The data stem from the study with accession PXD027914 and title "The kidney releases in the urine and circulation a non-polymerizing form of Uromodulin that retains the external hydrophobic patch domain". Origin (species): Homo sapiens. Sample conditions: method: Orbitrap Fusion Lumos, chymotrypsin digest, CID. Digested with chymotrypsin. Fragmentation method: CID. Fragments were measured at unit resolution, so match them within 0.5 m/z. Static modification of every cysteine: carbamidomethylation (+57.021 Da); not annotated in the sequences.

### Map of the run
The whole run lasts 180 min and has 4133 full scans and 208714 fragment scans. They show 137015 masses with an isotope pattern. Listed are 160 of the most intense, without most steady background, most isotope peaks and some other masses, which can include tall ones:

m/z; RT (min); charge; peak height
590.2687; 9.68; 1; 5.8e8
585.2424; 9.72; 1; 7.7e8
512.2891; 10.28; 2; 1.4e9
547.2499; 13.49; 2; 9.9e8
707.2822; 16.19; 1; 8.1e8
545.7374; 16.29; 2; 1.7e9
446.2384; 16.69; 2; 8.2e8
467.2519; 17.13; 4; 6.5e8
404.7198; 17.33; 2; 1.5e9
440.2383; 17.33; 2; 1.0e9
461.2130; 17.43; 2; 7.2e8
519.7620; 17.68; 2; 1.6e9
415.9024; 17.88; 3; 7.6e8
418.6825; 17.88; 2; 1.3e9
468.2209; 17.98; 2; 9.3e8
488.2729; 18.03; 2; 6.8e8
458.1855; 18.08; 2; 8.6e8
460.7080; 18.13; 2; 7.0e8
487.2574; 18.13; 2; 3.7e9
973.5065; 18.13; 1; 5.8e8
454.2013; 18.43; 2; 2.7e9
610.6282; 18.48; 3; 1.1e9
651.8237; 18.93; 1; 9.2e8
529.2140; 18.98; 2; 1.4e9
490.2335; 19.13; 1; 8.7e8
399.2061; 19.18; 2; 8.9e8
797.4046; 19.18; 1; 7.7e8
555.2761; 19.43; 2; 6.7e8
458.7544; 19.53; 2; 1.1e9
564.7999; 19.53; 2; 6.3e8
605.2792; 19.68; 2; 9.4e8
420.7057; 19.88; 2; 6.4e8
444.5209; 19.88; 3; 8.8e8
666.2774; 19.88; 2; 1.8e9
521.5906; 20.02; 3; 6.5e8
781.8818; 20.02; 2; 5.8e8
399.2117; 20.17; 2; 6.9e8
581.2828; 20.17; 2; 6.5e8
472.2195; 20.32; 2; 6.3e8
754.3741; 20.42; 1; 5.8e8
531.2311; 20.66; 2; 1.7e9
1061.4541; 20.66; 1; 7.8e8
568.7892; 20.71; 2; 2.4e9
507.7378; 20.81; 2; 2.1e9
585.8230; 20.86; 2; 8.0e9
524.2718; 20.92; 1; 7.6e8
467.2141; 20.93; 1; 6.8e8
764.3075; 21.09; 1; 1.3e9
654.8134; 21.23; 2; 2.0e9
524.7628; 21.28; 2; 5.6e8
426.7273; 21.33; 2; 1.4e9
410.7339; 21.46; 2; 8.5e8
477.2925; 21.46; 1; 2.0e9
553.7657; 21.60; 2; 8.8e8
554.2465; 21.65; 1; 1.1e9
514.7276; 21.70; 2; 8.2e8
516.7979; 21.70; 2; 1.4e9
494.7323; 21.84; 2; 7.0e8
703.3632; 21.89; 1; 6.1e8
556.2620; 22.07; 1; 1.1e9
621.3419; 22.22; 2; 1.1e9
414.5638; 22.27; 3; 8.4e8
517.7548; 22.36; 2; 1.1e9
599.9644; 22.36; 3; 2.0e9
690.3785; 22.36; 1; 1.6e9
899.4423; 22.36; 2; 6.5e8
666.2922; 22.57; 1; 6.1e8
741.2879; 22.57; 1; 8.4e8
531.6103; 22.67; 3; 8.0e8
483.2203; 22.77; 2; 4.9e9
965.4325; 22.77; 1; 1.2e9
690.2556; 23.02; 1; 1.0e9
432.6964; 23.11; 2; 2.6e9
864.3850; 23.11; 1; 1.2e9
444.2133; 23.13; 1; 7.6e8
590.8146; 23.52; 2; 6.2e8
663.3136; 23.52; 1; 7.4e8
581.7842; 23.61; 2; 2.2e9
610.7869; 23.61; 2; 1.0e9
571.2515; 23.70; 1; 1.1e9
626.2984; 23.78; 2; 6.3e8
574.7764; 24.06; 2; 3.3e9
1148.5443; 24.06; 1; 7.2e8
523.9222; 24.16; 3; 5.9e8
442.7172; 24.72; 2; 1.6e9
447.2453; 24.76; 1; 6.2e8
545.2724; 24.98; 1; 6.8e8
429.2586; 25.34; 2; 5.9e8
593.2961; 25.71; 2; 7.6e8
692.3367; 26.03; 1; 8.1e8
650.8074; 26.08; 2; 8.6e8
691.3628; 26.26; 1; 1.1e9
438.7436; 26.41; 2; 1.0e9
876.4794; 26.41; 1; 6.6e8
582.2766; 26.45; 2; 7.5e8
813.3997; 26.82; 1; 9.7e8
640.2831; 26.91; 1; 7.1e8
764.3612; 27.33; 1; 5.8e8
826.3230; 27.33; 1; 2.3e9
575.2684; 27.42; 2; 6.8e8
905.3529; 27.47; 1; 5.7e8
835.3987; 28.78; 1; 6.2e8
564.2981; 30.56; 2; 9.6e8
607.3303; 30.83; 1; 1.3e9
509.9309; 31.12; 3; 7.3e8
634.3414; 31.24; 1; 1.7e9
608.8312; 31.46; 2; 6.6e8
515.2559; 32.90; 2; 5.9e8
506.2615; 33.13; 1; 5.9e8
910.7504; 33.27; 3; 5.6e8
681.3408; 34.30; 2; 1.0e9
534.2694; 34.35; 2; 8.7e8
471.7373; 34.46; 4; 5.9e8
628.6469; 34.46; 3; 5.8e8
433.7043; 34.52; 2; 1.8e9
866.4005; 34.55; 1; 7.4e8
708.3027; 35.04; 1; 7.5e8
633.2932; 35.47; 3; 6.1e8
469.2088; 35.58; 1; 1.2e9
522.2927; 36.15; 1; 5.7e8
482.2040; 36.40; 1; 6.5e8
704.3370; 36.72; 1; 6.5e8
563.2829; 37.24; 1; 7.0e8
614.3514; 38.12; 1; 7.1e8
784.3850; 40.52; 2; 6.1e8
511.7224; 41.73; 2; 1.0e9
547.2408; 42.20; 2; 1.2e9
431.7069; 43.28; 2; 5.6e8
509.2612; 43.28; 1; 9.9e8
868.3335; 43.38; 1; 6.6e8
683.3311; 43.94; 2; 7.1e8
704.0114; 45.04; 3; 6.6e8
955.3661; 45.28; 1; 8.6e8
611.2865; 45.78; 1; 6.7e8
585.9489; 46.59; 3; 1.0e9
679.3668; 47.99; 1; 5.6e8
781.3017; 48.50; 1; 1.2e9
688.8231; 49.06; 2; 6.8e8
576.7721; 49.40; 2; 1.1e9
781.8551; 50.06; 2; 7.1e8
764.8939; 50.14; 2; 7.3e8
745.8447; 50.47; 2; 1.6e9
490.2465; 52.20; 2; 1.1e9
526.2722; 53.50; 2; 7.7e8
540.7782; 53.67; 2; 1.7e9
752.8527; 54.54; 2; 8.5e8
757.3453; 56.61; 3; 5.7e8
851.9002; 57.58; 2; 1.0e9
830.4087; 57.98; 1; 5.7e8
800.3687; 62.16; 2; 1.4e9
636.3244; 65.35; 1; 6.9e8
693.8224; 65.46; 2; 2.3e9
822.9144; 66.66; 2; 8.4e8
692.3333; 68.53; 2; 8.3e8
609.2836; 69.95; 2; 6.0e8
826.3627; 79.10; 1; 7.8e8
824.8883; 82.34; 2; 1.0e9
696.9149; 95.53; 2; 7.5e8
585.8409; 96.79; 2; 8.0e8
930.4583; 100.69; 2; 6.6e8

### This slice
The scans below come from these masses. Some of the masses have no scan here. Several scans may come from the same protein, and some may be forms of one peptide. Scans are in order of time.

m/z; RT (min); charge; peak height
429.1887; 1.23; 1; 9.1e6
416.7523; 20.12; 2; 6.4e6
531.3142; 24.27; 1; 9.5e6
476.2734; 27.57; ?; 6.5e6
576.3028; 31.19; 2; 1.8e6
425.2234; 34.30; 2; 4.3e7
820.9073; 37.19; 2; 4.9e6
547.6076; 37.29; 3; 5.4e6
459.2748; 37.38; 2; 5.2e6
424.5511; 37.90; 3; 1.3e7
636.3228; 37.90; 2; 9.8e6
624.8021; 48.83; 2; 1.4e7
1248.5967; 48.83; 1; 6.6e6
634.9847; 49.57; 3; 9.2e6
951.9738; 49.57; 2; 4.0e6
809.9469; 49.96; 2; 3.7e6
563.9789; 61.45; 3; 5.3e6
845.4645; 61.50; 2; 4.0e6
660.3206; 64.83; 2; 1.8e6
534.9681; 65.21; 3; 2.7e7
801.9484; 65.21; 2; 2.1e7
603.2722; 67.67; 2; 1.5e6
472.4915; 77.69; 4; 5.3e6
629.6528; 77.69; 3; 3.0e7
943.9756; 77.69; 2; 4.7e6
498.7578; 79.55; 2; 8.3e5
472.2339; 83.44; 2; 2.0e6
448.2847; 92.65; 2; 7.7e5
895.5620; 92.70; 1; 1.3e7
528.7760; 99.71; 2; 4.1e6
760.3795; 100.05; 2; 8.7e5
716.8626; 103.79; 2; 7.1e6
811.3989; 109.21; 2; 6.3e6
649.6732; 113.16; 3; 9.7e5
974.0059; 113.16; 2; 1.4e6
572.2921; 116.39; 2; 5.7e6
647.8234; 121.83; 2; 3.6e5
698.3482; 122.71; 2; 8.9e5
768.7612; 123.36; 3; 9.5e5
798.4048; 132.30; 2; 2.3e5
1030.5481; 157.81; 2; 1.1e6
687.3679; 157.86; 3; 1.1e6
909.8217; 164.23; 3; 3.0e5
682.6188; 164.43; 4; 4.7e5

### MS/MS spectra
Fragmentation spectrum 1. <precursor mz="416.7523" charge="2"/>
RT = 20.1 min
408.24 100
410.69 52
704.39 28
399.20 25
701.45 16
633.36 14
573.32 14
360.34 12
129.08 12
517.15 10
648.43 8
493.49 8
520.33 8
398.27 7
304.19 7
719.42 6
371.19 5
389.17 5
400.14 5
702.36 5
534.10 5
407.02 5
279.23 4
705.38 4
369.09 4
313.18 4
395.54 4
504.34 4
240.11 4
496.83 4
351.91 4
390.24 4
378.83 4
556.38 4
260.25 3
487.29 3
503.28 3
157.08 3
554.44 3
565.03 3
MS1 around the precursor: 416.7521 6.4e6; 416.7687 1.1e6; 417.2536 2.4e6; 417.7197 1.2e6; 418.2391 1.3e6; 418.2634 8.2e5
Marked peaks:
260.25  y2
389.17  y3
520.33  y4
633.36  y5
704.39  y6
313.18  b3
573.32  b5
701.45  b6
371.19  y3-18
503.28  y4-17
556.38  b5-17
408.24  precursor-18^2
702.36  b6+i
705.38  y6+i
Potential peptides:
1. KAIMEKL, secure, 99%

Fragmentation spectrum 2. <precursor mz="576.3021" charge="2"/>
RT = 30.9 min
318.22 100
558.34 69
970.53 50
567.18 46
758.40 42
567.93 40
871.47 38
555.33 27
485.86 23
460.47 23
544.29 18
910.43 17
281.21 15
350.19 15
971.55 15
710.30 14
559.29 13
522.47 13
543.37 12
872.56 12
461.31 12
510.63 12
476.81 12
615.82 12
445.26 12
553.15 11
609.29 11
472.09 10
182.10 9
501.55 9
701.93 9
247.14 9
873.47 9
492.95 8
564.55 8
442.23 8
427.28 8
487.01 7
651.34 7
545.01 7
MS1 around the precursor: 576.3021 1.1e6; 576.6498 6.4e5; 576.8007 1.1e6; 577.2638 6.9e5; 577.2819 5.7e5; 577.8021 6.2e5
Marked peaks:
609.29  y5
710.30  y6
910.43  y8
442.23  b4
543.37  b5
758.40  b7
567.18  precursor-18^2
Potential peptides:
1. IKVTTSQDM[+15.9949]L, secure, 99%

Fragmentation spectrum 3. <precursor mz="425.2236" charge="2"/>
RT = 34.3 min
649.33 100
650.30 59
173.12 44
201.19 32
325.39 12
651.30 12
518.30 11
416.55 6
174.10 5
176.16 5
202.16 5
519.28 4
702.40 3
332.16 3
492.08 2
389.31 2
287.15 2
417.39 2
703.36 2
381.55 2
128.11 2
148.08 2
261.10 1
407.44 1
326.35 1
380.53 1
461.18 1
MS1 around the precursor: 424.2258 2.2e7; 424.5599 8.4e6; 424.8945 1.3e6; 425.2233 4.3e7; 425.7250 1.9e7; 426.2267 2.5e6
Marked peaks:
148.08  y1
389.31  y3
518.30  y4
649.33  y5
325.39  y5^2
201.19  b2
332.16  b3
461.18  b4
702.40  b6
173.12  a2
519.28  y4+i
703.36  b6+i
Potential peptides:
1. SIMEKLE, secure, 99%

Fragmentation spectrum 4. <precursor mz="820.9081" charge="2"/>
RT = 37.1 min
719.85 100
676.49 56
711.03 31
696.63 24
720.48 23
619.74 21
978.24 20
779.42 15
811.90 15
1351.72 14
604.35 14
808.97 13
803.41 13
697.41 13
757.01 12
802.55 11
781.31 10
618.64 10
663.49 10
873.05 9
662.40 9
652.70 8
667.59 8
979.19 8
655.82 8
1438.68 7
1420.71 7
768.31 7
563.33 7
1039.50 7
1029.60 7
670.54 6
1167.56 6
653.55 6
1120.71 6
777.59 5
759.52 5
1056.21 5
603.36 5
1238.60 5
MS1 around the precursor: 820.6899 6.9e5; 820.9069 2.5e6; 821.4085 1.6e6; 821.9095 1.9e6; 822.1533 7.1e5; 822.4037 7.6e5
Marked peaks:
757.01  y13^2
779.42  b6
1039.50  b8
1167.56  b9
1238.60  b10
1351.72  b11
676.49  b11^2
1438.68  b12
719.85  b12^2
1420.71  b12-18
711.03  b12-18^2
811.90  precursor-18^2
Potential peptides:
1. KHRLEDMEQALSPS, secure, 99%

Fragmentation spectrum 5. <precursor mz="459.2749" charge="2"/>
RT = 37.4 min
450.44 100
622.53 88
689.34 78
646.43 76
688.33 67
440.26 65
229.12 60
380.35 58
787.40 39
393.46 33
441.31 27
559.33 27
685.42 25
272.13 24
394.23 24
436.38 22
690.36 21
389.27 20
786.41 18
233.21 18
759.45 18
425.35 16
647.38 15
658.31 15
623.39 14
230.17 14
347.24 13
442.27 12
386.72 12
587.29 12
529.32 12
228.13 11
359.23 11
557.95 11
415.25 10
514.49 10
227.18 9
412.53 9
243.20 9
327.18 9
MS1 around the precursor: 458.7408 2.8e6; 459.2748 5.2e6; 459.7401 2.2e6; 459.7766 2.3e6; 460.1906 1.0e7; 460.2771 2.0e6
Marked peaks:
233.21  y2
389.27  y3
559.33  y5
646.43  y6
759.45  y7
380.35  y7^2
272.13  b3
359.23  b4
529.32  b6
685.42  b7
786.41  b8
440.26  b5-18
450.44  precursor-18^2
647.38  y6+i
Potential peptides:
1. SAISVARTL, secure, 99%

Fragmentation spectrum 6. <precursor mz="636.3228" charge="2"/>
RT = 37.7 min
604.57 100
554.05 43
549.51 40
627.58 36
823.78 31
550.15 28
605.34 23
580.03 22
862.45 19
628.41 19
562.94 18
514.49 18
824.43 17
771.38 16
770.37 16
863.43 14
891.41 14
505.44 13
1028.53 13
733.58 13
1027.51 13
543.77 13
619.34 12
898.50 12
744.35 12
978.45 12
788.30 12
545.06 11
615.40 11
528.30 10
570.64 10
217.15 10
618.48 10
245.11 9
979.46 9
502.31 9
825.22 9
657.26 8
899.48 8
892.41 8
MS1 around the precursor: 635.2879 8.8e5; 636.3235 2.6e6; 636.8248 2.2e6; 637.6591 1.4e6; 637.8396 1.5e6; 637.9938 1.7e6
Marked peaks:
528.30  y4
657.26  y5
770.37  y6
898.50  y7
1027.51  y8
514.49  y8^2
580.03  y9^2
245.11  b2
502.31  b4
615.40  b5
744.35  b6
891.41  b7
978.45  b8
554.05  b9^2
217.15  a2
627.58  precursor-18^2
892.41  b7+i
899.48  y7+i
979.46  b8+i
Potential peptides:
1. IMEKLEM[+15.9949]SKF, secure, 99%

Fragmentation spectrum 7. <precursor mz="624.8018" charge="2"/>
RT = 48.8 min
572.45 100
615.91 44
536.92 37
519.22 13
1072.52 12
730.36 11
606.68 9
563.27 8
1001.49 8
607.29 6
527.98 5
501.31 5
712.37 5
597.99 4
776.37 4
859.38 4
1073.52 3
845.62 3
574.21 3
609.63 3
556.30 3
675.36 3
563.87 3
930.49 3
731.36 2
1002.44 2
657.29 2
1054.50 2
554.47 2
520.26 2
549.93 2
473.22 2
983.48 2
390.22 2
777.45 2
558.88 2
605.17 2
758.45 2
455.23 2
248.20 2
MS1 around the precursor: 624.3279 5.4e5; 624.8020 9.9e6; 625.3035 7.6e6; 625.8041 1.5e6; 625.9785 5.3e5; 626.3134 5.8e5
Marked peaks:
248.20  y3
390.22  y5
519.22  y6
675.36  y8
776.37  y9
473.22  b4
574.21  b5
730.36  b7
859.38  b8
930.49  b9
1001.49  b10
1072.52  b11
501.31  y6-18
657.29  y8-18
758.45  y9-18
455.23  b4-18
556.30  b5-18
712.37  b7-18
983.48  b10-18
1054.50  b11-18
615.91  precursor-18^2
520.26  y6+i
731.36  b7+i
777.45  y9+i
1002.44  b10+i
1073.52  b11+i
Potential peptides:
1. ELTETGVEAAAAS, secure, 99%

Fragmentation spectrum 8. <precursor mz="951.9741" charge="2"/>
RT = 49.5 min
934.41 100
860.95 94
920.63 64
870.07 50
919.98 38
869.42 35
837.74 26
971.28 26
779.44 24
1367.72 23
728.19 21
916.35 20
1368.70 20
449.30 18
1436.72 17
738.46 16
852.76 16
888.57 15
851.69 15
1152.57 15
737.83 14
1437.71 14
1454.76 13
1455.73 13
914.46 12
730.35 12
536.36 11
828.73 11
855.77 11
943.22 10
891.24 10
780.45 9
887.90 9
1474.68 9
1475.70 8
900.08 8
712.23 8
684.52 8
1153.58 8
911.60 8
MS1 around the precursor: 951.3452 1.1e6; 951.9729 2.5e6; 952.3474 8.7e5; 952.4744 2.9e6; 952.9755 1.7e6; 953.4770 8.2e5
Marked peaks:
449.30  y4
536.36  y5
887.90  y15^2
779.44  b6
1367.72  b11
684.52  b11^2
1454.76  b12
869.42  b15^2
1436.72  b12-18
943.22  precursor-18^2
780.45  b6+i
1455.73  b12+i
Potential peptides:
1. KHRLEDM[+15.9949]EQALSPSVF, probable, 90%

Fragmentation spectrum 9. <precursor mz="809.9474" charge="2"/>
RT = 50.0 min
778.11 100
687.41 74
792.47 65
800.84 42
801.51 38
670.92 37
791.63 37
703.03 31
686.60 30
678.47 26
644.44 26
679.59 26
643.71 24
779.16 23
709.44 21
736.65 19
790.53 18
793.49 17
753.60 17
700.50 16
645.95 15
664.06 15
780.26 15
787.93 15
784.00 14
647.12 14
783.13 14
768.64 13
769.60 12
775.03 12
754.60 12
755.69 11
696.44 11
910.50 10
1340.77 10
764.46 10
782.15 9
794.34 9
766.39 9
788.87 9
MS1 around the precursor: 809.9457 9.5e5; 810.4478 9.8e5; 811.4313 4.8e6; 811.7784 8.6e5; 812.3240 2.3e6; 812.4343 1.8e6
Marked peaks:
910.50  y8
703.03  y12^2
709.44  b6
1340.77  b12
670.92  b12^2
790.53  b7-18
800.84  precursor-18^2
Potential peptides:
1. TLPRIKVTTSQDM[+15.9949]L, uncertain, 60%

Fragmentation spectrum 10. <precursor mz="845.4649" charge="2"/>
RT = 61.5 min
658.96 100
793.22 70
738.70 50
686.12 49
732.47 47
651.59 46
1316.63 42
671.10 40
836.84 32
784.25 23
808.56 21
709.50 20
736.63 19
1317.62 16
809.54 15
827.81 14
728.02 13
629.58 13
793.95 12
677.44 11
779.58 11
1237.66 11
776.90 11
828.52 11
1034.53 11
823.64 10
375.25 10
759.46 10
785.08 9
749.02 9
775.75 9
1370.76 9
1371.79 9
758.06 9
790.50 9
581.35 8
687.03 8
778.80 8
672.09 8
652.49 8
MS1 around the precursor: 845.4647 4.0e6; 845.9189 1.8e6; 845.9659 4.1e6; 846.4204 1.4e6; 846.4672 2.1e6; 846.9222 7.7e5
Marked peaks:
738.70  y13^2
581.35  b5
709.50  b6
808.56  b7
671.10  b12^2
736.63  b13^2
793.22  b14^2
790.50  b7-18
836.84  precursor-18^2
Potential peptides:
1. TLPRIKVTTSQDMLS, secure, 99%

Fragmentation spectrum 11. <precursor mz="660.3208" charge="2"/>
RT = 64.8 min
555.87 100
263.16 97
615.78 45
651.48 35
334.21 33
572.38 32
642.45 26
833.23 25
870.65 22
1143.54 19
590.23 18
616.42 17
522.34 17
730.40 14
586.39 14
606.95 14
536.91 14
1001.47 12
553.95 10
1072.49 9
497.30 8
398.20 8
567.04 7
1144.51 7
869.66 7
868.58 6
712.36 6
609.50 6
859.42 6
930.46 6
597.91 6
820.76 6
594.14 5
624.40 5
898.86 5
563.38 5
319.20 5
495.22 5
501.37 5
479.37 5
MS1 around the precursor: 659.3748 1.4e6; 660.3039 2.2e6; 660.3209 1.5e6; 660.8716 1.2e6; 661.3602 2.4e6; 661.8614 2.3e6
Against scan 7, this peptide measures about 71.04 Da heavier. The peaks in common include that scan's b7, b8, b9, b10 and b11. Shifted by that mass: scan 7's y3 to 319.20 (y4 here), y6 to 590.23 (y7 here).
Marked peaks:
319.20  y4
590.23  y7
730.40  b7
859.42  b8
930.46  b9
1001.47  b10
1072.49  b11
1143.54  b12
712.36  b7-18
651.48  precursor-18^2
1144.51  b12+i
Potential peptides:
1. ELTETGVEAAAASA, probable, 90%

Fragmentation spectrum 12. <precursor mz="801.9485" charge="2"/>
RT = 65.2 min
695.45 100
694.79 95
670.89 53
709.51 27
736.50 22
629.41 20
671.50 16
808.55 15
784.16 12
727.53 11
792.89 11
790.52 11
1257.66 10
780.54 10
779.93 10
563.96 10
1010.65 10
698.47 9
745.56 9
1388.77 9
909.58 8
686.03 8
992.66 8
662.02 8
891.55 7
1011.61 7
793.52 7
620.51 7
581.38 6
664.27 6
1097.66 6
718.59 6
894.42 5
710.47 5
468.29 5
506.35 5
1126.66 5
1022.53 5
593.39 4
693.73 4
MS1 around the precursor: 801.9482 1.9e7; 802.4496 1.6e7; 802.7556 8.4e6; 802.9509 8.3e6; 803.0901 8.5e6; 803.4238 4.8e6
Compared with scan 10, the neutral mass is about 87.03 Da lighter. Shared peaks include scan 10's b5, b6, b7, b12^2 and b13^2. Moved by the same mass, divided by the ion's charge: scan 10's y13^2 to 694.79 (y12^2 here).
Marked peaks:
506.35  y4
593.39  y5
894.42  y8
1022.53  y9
1388.77  y12
694.79  y12^2
468.29  b4
581.38  b5
709.51  b6
808.55  b7
909.58  b8
1010.65  b9
1097.66  b10
670.89  b12^2
736.50  b13^2
686.03  y12-18^2
790.52  b7-18
891.55  b8-18
992.66  b9-18
780.54  a7
792.89  precursor-18^2
710.47  b6+i
1011.61  b9+i
Potential peptides:
1. TLPRIKVTTSQDML, secure, 99%

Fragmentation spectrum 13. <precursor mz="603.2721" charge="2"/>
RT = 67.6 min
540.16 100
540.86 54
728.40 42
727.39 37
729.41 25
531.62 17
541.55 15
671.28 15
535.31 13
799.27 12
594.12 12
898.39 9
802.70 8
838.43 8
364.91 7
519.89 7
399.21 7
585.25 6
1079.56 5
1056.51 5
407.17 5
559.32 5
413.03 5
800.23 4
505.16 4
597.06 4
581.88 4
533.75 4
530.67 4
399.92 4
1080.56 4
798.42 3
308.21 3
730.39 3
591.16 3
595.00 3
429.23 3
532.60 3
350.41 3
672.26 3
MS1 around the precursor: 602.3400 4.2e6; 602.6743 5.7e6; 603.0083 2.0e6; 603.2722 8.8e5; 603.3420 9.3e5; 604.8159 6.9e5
Marked peaks:
308.21  y3
407.17  y4
535.31  y5
671.28  b6
799.27  b7
898.39  b8
1056.51  b10
540.16  b5-18
594.12  precursor-18^2
672.26  b6+i
800.23  b7+i
Potential peptides:
1. TEDPDLQVSAM, probable, 90%

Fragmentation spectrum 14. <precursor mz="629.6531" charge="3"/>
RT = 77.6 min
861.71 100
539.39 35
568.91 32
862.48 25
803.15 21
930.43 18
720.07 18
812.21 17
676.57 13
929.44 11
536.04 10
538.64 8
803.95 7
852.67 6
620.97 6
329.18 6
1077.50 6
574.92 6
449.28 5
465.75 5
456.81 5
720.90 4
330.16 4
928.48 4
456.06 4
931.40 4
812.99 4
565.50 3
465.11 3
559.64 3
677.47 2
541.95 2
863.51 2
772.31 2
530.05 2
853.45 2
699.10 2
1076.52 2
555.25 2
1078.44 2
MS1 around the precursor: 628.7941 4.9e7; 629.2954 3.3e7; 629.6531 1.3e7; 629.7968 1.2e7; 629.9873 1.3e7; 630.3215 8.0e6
Compared with scan 8, this peptide measures about 16.00 Da lighter. The peaks in common include that scan's y5. Shifted by that mass, divided by the ion's charge: scan 8's b11^2 to 676.57, b15^2 to 861.71.
Marked peaks:
536.04  y5
676.57  b11^2
812.21  b14^2
861.71  b15^2
720.07  y7 or b12^2
Potential peptides:
1. KHRLEDMEQALSPSVF, probable, 90%

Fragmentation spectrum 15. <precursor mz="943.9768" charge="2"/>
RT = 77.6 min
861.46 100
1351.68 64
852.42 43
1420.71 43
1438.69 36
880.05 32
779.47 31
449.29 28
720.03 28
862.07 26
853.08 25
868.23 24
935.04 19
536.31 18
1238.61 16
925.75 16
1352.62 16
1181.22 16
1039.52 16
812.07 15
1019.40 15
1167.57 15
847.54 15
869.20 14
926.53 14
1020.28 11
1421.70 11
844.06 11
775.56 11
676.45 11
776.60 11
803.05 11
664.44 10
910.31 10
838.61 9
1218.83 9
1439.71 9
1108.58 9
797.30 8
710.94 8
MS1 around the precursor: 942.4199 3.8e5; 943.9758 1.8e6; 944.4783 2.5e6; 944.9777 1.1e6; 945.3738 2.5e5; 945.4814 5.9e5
The same neutral mass as scan 14, at another charge and at about the same time. The peaks in common include that scan's b11^2, b15^2 and y5.
Marked peaks:
449.29  y4
536.31  y5
1108.58  y10
1352.62  y12
880.05  y15^2
664.44  b5
779.47  b6
1039.52  b8
1167.57  b9
1238.61  b10
1351.68  b11
676.45  b11^2
1438.69  b12
720.03  b12^2
861.46  b15^2
1420.71  b12-18
935.04  precursor-18^2
1439.71  b12+i
Potential peptides:
1. KHRLEDMEQALSPSVF, secure, 99%

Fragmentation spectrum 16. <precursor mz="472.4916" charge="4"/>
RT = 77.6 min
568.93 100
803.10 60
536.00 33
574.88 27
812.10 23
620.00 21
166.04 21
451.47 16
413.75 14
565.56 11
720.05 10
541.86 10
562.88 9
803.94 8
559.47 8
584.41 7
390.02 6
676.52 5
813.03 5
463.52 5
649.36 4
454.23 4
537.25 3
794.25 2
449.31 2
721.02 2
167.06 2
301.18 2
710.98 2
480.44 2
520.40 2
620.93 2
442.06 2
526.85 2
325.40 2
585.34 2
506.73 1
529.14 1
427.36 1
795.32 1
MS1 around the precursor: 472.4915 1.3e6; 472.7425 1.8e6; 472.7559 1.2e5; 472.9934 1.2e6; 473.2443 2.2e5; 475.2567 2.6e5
Same neutral mass as scan 14, in a different charge state and at about the same time. The peaks in common include scan 14's b11^2, b14^2 and y5.
Marked peaks:
166.04  y1
449.31  y4
536.00  y5
649.36  y6
584.41  b9^2
620.00  b10^2
413.75  b10^3
676.52  b11^2
451.47  b11^3
720.05  b12^2
812.10  b14^2
541.86  b14^3
574.88  b15^3
710.98  b12-18^2
803.10  b14-18^2 or y14-17^2
Potential peptides:
1. KHRLEDMEQALSPSVF, secure, 99%

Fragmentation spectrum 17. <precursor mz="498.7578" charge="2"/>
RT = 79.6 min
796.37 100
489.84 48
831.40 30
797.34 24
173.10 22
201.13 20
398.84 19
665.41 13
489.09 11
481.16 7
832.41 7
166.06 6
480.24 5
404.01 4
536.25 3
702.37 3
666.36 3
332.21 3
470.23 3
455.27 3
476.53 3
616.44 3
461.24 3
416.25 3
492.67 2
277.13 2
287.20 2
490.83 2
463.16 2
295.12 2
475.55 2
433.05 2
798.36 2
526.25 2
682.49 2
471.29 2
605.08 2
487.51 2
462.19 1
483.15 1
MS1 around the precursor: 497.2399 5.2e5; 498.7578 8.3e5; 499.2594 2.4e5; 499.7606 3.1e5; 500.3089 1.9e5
Compared with scan 3, the neutral mass is about 147.07 Da heavier. Shared peaks include scan 3's b2, b3, b4 and b6. Moved by the same mass, divided by the ion's charge: that scan's y1 to 295.12 (y2 here), y3 to 536.25 (y4 here), y4 to 665.41 (y5 here), y5 to 796.37 (y6 here), y5^2 to 398.84 (y6^2 here).
Marked peaks:
166.06  y1
295.12  y2
536.25  y4
665.41  y5
796.37  y6
398.84  y6^2
455.27  y7^2
201.13  b2
332.21  b3
461.24  b4
702.37  b6
831.40  b7
416.25  b7^2
277.13  y2-18
173.10  a2
489.84  precursor-18^2
666.36  y5+i
797.34  y6+i
832.41  b7+i
Potential peptides:
1. SIMEKLEF, secure, 99%

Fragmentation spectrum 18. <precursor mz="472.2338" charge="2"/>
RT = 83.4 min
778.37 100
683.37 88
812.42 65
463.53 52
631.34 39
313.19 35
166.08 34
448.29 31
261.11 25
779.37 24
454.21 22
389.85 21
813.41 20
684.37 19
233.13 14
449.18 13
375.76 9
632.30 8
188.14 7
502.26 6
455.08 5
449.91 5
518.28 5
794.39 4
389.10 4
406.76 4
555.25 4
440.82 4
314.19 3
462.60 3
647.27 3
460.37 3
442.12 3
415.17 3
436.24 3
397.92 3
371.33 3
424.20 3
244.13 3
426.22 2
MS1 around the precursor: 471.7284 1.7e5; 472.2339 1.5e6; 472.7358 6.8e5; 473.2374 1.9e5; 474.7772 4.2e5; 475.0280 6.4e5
Marked peaks:
166.08  y1
313.19  y2
442.12  y3
555.25  y4
683.37  y5
812.42  y6
406.76  y6^2
261.11  b2
389.10  b3
502.26  b4
631.34  b5
778.37  b6
389.85  b6^2
424.20  y3-18
794.39  y6-18
233.13  a2
463.53  precursor-18^2
632.30  b5+i
684.37  y5+i
779.37  b6+i
813.41  y6+i
Potential peptides:
1. MEKLEFF, secure, 99%

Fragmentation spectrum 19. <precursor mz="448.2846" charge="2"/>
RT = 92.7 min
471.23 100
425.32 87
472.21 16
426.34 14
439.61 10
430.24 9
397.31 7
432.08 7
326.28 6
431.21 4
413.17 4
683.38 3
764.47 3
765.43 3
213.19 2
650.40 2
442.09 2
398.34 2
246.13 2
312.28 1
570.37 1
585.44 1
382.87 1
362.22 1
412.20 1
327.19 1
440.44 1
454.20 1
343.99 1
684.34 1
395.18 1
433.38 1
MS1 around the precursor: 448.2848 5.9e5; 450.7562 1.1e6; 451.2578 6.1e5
Marked peaks:
246.13  y2
471.23  y4
683.38  y6
213.19  b2
326.28  b3
425.32  b4
650.40  b6
764.47  b7
397.31  a4
439.61  precursor-18^2
426.34  b4+i
472.21  y4+i
684.34  y6+i
Potential peptides:
1. VILVPQNL, probable, 95%

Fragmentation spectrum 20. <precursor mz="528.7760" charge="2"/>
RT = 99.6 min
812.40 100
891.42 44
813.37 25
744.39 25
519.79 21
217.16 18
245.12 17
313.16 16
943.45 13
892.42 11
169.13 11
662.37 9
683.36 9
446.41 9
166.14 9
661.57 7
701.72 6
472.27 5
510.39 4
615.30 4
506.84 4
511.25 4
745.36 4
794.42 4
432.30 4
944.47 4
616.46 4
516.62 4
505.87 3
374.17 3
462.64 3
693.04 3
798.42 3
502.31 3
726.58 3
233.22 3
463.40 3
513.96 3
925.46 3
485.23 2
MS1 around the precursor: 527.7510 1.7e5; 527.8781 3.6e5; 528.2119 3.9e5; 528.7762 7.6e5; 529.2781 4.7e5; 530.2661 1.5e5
Against scan 18, the neutral mass is about 113.08 Da heavier. The peaks in common include that scan's y1, y2, y5 and y6. Shifted by that mass: that scan's b2 to 374.17 (b3 here), b3 to 502.31 (b4 here), b4 to 615.30 (b5 here), b5 to 744.39 (b6 here), b6 to 891.42 (b7 here).
Marked peaks:
166.14  y1
313.16  y2
683.36  y5
812.40  y6
943.45  y7
472.27  y7^2
245.12  b2
374.17  b3
502.31  b4
615.30  b5
744.39  b6
891.42  b7
446.41  b7^2
794.42  y6-18
925.46  y7-18
485.23  b4-17
217.16  a2
519.79  precursor-18^2
745.36  b6+i
813.37  y6+i
892.42  b7+i
944.47  y7+i
Potential peptides:
1. IMEKLEFF, secure, 99%

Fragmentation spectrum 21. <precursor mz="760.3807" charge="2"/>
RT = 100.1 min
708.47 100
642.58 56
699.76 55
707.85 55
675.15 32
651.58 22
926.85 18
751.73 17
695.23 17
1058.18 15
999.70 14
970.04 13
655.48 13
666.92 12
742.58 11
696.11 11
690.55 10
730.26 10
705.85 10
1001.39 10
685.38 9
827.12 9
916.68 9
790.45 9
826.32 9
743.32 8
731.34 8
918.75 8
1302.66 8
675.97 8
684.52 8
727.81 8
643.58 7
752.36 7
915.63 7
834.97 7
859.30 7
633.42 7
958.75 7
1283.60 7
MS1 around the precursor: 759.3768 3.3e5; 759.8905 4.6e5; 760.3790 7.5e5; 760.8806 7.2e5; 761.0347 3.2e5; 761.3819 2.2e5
Against scan 11, the neutral mass is about 200.12 Da heavier. Shared peaks include that scan's b7, b8 and b10. Shifted by that mass: scan 11's y7 to 790.45 (y9 here).
Marked peaks:
790.45  y9
730.26  b7
859.30  b8
1001.39  b10
1283.60  b14-18
Potential peptides:
1. ELTETGVEAAAASAIS, uncertain, 60%

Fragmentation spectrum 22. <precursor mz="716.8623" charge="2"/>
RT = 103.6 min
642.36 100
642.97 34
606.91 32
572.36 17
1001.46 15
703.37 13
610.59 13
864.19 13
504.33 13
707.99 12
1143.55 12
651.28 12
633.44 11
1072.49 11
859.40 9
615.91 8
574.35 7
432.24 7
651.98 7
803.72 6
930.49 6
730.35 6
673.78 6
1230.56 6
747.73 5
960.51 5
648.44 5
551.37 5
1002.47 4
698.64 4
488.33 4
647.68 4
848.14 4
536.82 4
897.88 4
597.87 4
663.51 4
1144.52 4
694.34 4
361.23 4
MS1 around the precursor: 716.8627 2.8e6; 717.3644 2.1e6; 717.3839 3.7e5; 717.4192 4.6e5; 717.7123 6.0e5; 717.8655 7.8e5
Relative to scan 11, this peptide measures about 113.08 Da heavier. Shared peaks include scan 11's b7, b9, b10, b11 and b12. Shifted by that mass: scan 11's y4 to 432.24 (y5 here), y7 to 703.37 (y8 here).
Marked peaks:
361.23  y4
432.24  y5
703.37  y8
960.51  y11
730.35  b7
930.49  b9
1001.46  b10
1072.49  b11
1143.55  b12
1230.56  b13
859.40  y10 or b8
707.99  precursor-18^2
1002.47  b10+i
1144.52  b12+i
Potential peptides:
1. ELTETGVEAAAASAI, secure, 99%

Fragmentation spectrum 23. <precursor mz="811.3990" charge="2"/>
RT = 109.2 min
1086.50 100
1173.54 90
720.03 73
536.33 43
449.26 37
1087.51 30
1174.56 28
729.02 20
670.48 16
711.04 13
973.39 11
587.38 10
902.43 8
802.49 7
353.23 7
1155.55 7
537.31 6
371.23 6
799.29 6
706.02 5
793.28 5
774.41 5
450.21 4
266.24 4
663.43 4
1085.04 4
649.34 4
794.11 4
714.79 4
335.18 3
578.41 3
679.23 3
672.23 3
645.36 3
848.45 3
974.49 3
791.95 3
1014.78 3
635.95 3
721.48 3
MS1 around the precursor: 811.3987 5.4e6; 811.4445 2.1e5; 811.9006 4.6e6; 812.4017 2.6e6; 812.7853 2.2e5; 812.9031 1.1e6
Against scan 16, this peptide measures about 265.15 Da lighter. The peaks in common include scan 16's y4, y5 and y6. Moved by the same mass, divided by the ion's charge: scan 16's b12^2 to 587.38 (b10^2 here).
Marked peaks:
449.26  y4
536.33  y5
649.34  y6
848.45  y8
645.36  b5
774.41  b6
902.43  b7
973.39  b8
1086.50  b9
1173.54  b10
587.38  b10^2
729.02  b13^2
335.18  y3-17
1155.55  b10-18
670.48  b12-18^2
720.03  b13-18^2
371.23  a3
802.49  precursor-18^2
450.21  y4+i
537.31  y5+i
974.49  b8+i
1087.51  b9+i
1174.56  b10+i
Potential peptides:
1. RLEDMEQALSPSVF, secure, 99%

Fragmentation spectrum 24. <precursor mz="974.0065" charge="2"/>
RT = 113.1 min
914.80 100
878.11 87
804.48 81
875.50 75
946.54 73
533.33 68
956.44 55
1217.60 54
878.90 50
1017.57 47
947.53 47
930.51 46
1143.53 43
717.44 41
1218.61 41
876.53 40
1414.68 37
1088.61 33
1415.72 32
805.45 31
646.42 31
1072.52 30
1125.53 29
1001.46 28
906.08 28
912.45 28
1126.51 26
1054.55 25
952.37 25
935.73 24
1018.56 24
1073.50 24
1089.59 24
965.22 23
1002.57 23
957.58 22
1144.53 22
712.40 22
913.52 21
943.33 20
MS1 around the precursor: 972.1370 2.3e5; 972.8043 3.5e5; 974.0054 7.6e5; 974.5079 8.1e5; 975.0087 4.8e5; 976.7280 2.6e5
Relative to scan 22, the neutral mass is about 514.29 Da heavier. The peaks in common include scan 22's b9, b10, b11 and b12. Shifted by that mass: scan 22's y4 to 875.50 (y9 here), y5 to 946.54 (y10 here), y8 to 1217.60 (y13 here).
Marked peaks:
533.33  y5
646.42  y6
717.44  y7
804.48  y8
875.50  y9
946.54  y10
1017.57  y11
1088.61  y12
1217.60  y13
930.51  b9
1001.46  b10
1072.52  b11
1143.53  b12
1414.68  b15
712.40  b7-18
912.45  b9-18
1054.55  b11-18
1125.53  b12-18
965.22  precursor-18^2
805.45  y8+i
876.53  y9+i
913.52  b9-18+i
947.53  y10+i
1002.57  b10+i
1018.56  y11+i
1073.50  b11+i
1089.59  y12+i
1126.51  b12-18+i
1144.53  b12+i
1218.61  y13+i
1415.72  b15+i
Potential peptides:
1. ELTETGVEAAAASAISVART, secure, 99%

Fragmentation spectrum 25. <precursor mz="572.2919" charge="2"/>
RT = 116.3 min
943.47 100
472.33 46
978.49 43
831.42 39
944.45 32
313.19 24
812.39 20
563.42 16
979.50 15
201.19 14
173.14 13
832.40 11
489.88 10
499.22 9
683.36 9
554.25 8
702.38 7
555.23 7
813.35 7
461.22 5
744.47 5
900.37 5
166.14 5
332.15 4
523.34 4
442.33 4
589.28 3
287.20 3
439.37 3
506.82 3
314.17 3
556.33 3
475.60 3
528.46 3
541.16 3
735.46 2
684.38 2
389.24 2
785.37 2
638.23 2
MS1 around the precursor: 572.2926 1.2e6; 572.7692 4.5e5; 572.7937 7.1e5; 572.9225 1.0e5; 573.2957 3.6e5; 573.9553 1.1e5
Against scan 20, the neutral mass is about 87.03 Da heavier. The peaks in common include that scan's y1, y2, y5, y6, y7 and y7^2. Moved by the same mass: that scan's b2 to 332.15 (b3 here), b3 to 461.22 (b4 here), b4 to 589.28 (b5 here), b5 to 702.38 (b6 here), b6 to 831.42 (b7 here).
Marked peaks:
166.14  y1
313.19  y2
442.33  y3
683.36  y5
812.39  y6
943.47  y7
472.33  y7^2
201.19  b2
332.15  b3
461.22  b4
589.28  b5
702.38  b6
831.42  b7
978.49  b8
489.88  b8^2
173.14  a2
563.42  precursor-18^2
832.40  b7+i
944.45  y7+i
979.50  b8+i
Potential peptides:
1. SIMEKLEFF, secure, 99%

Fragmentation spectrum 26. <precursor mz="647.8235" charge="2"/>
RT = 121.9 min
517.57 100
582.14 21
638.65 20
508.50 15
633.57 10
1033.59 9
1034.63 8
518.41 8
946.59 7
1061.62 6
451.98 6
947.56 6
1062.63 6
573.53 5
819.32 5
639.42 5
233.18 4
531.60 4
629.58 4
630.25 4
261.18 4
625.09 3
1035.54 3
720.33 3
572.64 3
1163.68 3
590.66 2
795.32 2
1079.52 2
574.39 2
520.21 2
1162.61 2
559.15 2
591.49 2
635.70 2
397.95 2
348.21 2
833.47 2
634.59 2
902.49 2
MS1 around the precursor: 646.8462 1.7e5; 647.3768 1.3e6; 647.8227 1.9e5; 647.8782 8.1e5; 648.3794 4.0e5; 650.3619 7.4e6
Marked peaks:
520.21  y4
633.57  y5
720.33  y6
833.47  y7
1079.52  y9
1163.68  b10
946.59  y8-18
1061.62  y9-18
638.65  precursor-18^2
634.59  y5+i
Potential peptides:
1. SQDMLSIMEKL, secure, 99%

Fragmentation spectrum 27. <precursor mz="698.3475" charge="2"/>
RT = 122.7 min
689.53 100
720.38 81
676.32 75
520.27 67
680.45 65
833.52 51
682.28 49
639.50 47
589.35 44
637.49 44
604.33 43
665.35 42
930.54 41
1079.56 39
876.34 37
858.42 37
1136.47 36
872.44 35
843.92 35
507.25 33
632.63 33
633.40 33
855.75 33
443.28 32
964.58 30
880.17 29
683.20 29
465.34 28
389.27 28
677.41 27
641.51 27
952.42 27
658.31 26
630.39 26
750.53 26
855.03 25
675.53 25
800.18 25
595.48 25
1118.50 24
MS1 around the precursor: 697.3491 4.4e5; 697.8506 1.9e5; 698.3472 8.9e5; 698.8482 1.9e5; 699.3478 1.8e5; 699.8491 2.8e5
Relative to scan 26, the neutral mass is about 101.05 Da heavier. Recurring here: scan 26's y4, y5, y6, y7 and y9.
Marked peaks:
389.27  y3
520.27  y4
633.40  y5
720.38  y6
833.52  y7
964.58  y8
1079.56  y9
604.33  y10^2
676.32  b6
876.34  b8
1136.47  b10
595.48  y10-18^2
658.31  b6-18
858.42  b8-18
1118.50  b10-18
689.53  precursor-18^2
677.41  b6+i
Potential peptides:
1. TSQDMLSIMEKL, secure, 99%

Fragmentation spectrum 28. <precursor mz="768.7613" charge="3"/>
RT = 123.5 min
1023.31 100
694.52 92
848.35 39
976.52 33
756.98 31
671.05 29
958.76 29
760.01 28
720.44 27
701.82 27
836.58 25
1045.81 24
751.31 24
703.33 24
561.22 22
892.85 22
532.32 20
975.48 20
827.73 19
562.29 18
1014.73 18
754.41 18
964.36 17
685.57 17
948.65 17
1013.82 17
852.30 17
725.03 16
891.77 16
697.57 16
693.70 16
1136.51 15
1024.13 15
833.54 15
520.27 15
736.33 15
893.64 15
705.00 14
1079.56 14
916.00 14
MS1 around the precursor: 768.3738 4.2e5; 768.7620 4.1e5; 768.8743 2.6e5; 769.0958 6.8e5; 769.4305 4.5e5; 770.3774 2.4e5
Compared with scan 10, this peptide measures about 614.35 Da heavier. Recurring here: scan 10's b12^2 and b13^2. Moved by the same mass, divided by the ion's charge: scan 10's y13^2 to 1045.81 (y18^2 here).
Marked peaks:
520.27  y4
720.44  y6
833.54  y7
964.36  y8
1079.56  y9
1045.81  y18^2
671.05  b12^2
736.33  b13^2
836.58  b15^2
958.76  b17^2
1023.31  b18^2
703.33  y6-17
Potential peptides:
1. TLPRIKVTTSQDMLSIMEKL, probable, 90%

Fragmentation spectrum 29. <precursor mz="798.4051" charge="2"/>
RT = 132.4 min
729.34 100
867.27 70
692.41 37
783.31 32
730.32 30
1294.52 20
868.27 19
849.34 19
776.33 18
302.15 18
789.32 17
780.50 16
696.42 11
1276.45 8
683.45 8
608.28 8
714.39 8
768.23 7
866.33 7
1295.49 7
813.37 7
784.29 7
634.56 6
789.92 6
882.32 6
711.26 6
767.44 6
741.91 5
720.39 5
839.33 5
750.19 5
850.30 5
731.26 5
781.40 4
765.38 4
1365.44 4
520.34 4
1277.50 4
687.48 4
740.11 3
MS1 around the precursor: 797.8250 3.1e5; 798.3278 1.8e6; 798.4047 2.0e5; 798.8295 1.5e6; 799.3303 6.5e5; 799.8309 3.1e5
Marked peaks: none made
Potential peptides: no confident match

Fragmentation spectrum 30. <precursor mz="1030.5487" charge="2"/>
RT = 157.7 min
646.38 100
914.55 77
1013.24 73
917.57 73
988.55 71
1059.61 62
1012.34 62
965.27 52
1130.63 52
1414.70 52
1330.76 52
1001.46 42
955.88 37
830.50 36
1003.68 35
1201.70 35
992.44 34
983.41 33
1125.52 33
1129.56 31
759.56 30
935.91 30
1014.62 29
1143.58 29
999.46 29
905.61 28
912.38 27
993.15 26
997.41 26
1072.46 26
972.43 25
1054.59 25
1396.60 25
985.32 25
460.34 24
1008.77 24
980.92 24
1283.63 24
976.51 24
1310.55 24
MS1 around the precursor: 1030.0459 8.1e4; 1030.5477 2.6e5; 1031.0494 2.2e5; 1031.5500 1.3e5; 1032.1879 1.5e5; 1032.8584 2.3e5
Against scan 24, this peptide measures about 113.08 Da heavier. Recurring here: scan 24's b10, b11, b12 and b15. Moved by the same mass: that scan's y5 to 646.38 (y6 here), y6 to 759.56 (y7 here), y7 to 830.50 (y8 here), y8 to 917.57 (y9 here), y9 to 988.55 (y10 here).
Marked peaks:
460.34  y4
646.38  y6
759.56  y7
830.50  y8
917.57  y9
988.55  y10
1059.61  y11
1130.63  y12
1201.70  y13
1330.76  y14
1001.46  b10
1072.46  b11
1143.58  b12
1414.70  b15
914.55  b19^2
912.38  b9-18
1054.59  b11-18
1125.52  b12-18
1283.63  b14-18
1396.60  b15-18
Potential peptides:
1. ELTETGVEAAAASAISVARTL, secure, 99%

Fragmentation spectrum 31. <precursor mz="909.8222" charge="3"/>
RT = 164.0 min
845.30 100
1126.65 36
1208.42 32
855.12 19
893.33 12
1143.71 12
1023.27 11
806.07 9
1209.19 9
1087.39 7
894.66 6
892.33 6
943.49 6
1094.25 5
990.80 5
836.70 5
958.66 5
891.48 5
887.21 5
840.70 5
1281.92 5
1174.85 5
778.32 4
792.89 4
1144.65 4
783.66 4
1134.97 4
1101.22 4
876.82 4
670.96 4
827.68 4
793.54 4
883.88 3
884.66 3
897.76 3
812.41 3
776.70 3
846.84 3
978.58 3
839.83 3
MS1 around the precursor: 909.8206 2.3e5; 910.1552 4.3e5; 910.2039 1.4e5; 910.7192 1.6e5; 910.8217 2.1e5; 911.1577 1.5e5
Against scan 28, this peptide measures about 423.18 Da heavier. Shared peaks include that scan's b12^2, b15^2, b17^2 and b18^2. Moved by the same mass: that scan's y4 to 943.49 (y7 here).
Marked peaks:
812.41  y6
943.49  y7
670.96  b12^2
836.70  b15^2
893.33  b16^2
958.66  b17^2
1023.27  b18^2
1208.42  b21^2
1281.92  b22^2
855.12  b22^3
1126.65  y9-17
806.07  b21^3 or y20^3
1143.71  y9 or b20^2
Potential peptides:
1. TLPRIKVTTSQDMLSIMEKLEFF, probable, 90%

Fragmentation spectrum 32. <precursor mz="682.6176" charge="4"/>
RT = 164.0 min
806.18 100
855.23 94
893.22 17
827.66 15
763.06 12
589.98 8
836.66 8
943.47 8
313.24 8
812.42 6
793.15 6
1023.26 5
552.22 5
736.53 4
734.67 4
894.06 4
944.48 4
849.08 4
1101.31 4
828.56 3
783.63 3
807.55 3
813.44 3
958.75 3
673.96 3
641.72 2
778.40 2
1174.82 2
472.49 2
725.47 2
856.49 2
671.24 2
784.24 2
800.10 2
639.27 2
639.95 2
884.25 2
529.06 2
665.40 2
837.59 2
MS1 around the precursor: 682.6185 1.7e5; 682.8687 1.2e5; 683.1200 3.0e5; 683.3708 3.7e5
The same neutral mass as scan 31, at another charge and at about the same time. The peaks in common include scan 31's b15^2, b16^2, b17^2, b18^2, b22^3, y6 and y7.
Marked peaks:
313.24  y2
812.42  y6
943.47  y7
736.53  b13^2
793.15  b14^2
836.66  b15^2
893.22  b16^2
958.75  b17^2
1023.26  b18^2
763.06  b20^3
855.23  b22^3
827.66  b15-18^2
589.98  b16-18^3 or b16-17^3
806.18  y20^3 or b21^3
813.44  y6+i
944.48  y7+i
Potential peptides:
1. TLPRIKVTTSQDMLSIMEKLEFF, secure, 99%

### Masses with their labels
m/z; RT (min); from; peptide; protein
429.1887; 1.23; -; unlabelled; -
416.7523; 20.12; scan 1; KAIMEKL; SERPING1
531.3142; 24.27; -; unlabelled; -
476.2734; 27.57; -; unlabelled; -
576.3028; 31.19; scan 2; IKVTTSQDM[+15.9949]L; SERPING1
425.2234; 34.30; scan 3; SIMEKLE; SERPING1
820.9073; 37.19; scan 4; KHRLEDMEQALSPS; SERPING1
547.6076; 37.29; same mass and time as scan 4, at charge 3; KHRLEDMEQALSPS; SERPING1
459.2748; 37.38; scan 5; SAISVARTL; SERPING1
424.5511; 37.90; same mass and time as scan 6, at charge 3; IMEKLEM[+15.9949]SKF; SERPING1
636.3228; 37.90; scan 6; IMEKLEM[+15.9949]SKF; SERPING1
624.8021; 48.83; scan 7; ELTETGVEAAAAS; SERPING1
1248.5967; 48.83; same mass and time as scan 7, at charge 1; ELTETGVEAAAAS; SERPING1
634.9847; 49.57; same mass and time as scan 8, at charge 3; KHRLEDM[+15.9949]EQALSPSVF; SERPING1
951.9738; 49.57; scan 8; KHRLEDM[+15.9949]EQALSPSVF; SERPING1
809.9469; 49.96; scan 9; TLPRIKVTTSQDM[+15.9949]L (uncertain); SERPING1, if the peptide is right
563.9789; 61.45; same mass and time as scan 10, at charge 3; TLPRIKVTTSQDMLS; SERPING1
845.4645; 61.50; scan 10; TLPRIKVTTSQDMLS; SERPING1
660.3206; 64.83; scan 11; ELTETGVEAAAASA; SERPING1
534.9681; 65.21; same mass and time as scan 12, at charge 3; TLPRIKVTTSQDML; SERPING1
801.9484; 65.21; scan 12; TLPRIKVTTSQDML; SERPING1
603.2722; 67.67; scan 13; TEDPDLQVSAM; SERPING1
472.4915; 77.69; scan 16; KHRLEDMEQALSPSVF; SERPING1
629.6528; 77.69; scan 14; KHRLEDMEQALSPSVF; SERPING1
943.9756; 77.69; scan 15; KHRLEDMEQALSPSVF; SERPING1
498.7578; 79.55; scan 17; SIMEKLEF; SERPING1
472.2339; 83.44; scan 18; MEKLEFF; SERPING1
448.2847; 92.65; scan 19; VILVPQNL; SERPING1
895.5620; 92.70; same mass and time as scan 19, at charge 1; VILVPQNL; SERPING1
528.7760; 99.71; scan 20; IMEKLEFF; SERPING1
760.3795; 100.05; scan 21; ELTETGVEAAAASAIS (uncertain); SERPING1, if the peptide is right
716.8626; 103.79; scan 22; ELTETGVEAAAASAI; SERPING1
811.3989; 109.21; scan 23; RLEDMEQALSPSVF; SERPING1
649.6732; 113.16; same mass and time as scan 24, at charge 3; ELTETGVEAAAASAISVART; SERPING1
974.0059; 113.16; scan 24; ELTETGVEAAAASAISVART; SERPING1
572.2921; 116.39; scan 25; SIMEKLEFF; SERPING1
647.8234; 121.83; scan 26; SQDMLSIMEKL; SERPING1
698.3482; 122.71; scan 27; TSQDMLSIMEKL; SERPING1
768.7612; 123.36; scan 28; TLPRIKVTTSQDMLSIMEKL; SERPING1
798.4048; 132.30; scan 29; unlabelled; -
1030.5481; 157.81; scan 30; ELTETGVEAAAASAISVARTL; SERPING1
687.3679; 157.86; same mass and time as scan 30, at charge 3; ELTETGVEAAAASAISVARTL; SERPING1
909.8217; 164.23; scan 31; TLPRIKVTTSQDMLSIMEKLEFF; SERPING1
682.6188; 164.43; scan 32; TLPRIKVTTSQDMLSIMEKLEFF; SERPING1

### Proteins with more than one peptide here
- Scans 1, 2, 3, 4, 5, 6, 7, 8, 10, 11, 12, 13, 14, 15, 16, 17, 18, 19, 20, 22, 23, 24, 25, 26, 27, 28, 30, 31 and 32: 25 peptides of Plasma protease C1 inhibitor (SERPING1, P05155). These scans cover residues 356-391, 397-419, 431-441 and 448-468 of its 500 residues. Scans 9 and 21 may belong here too.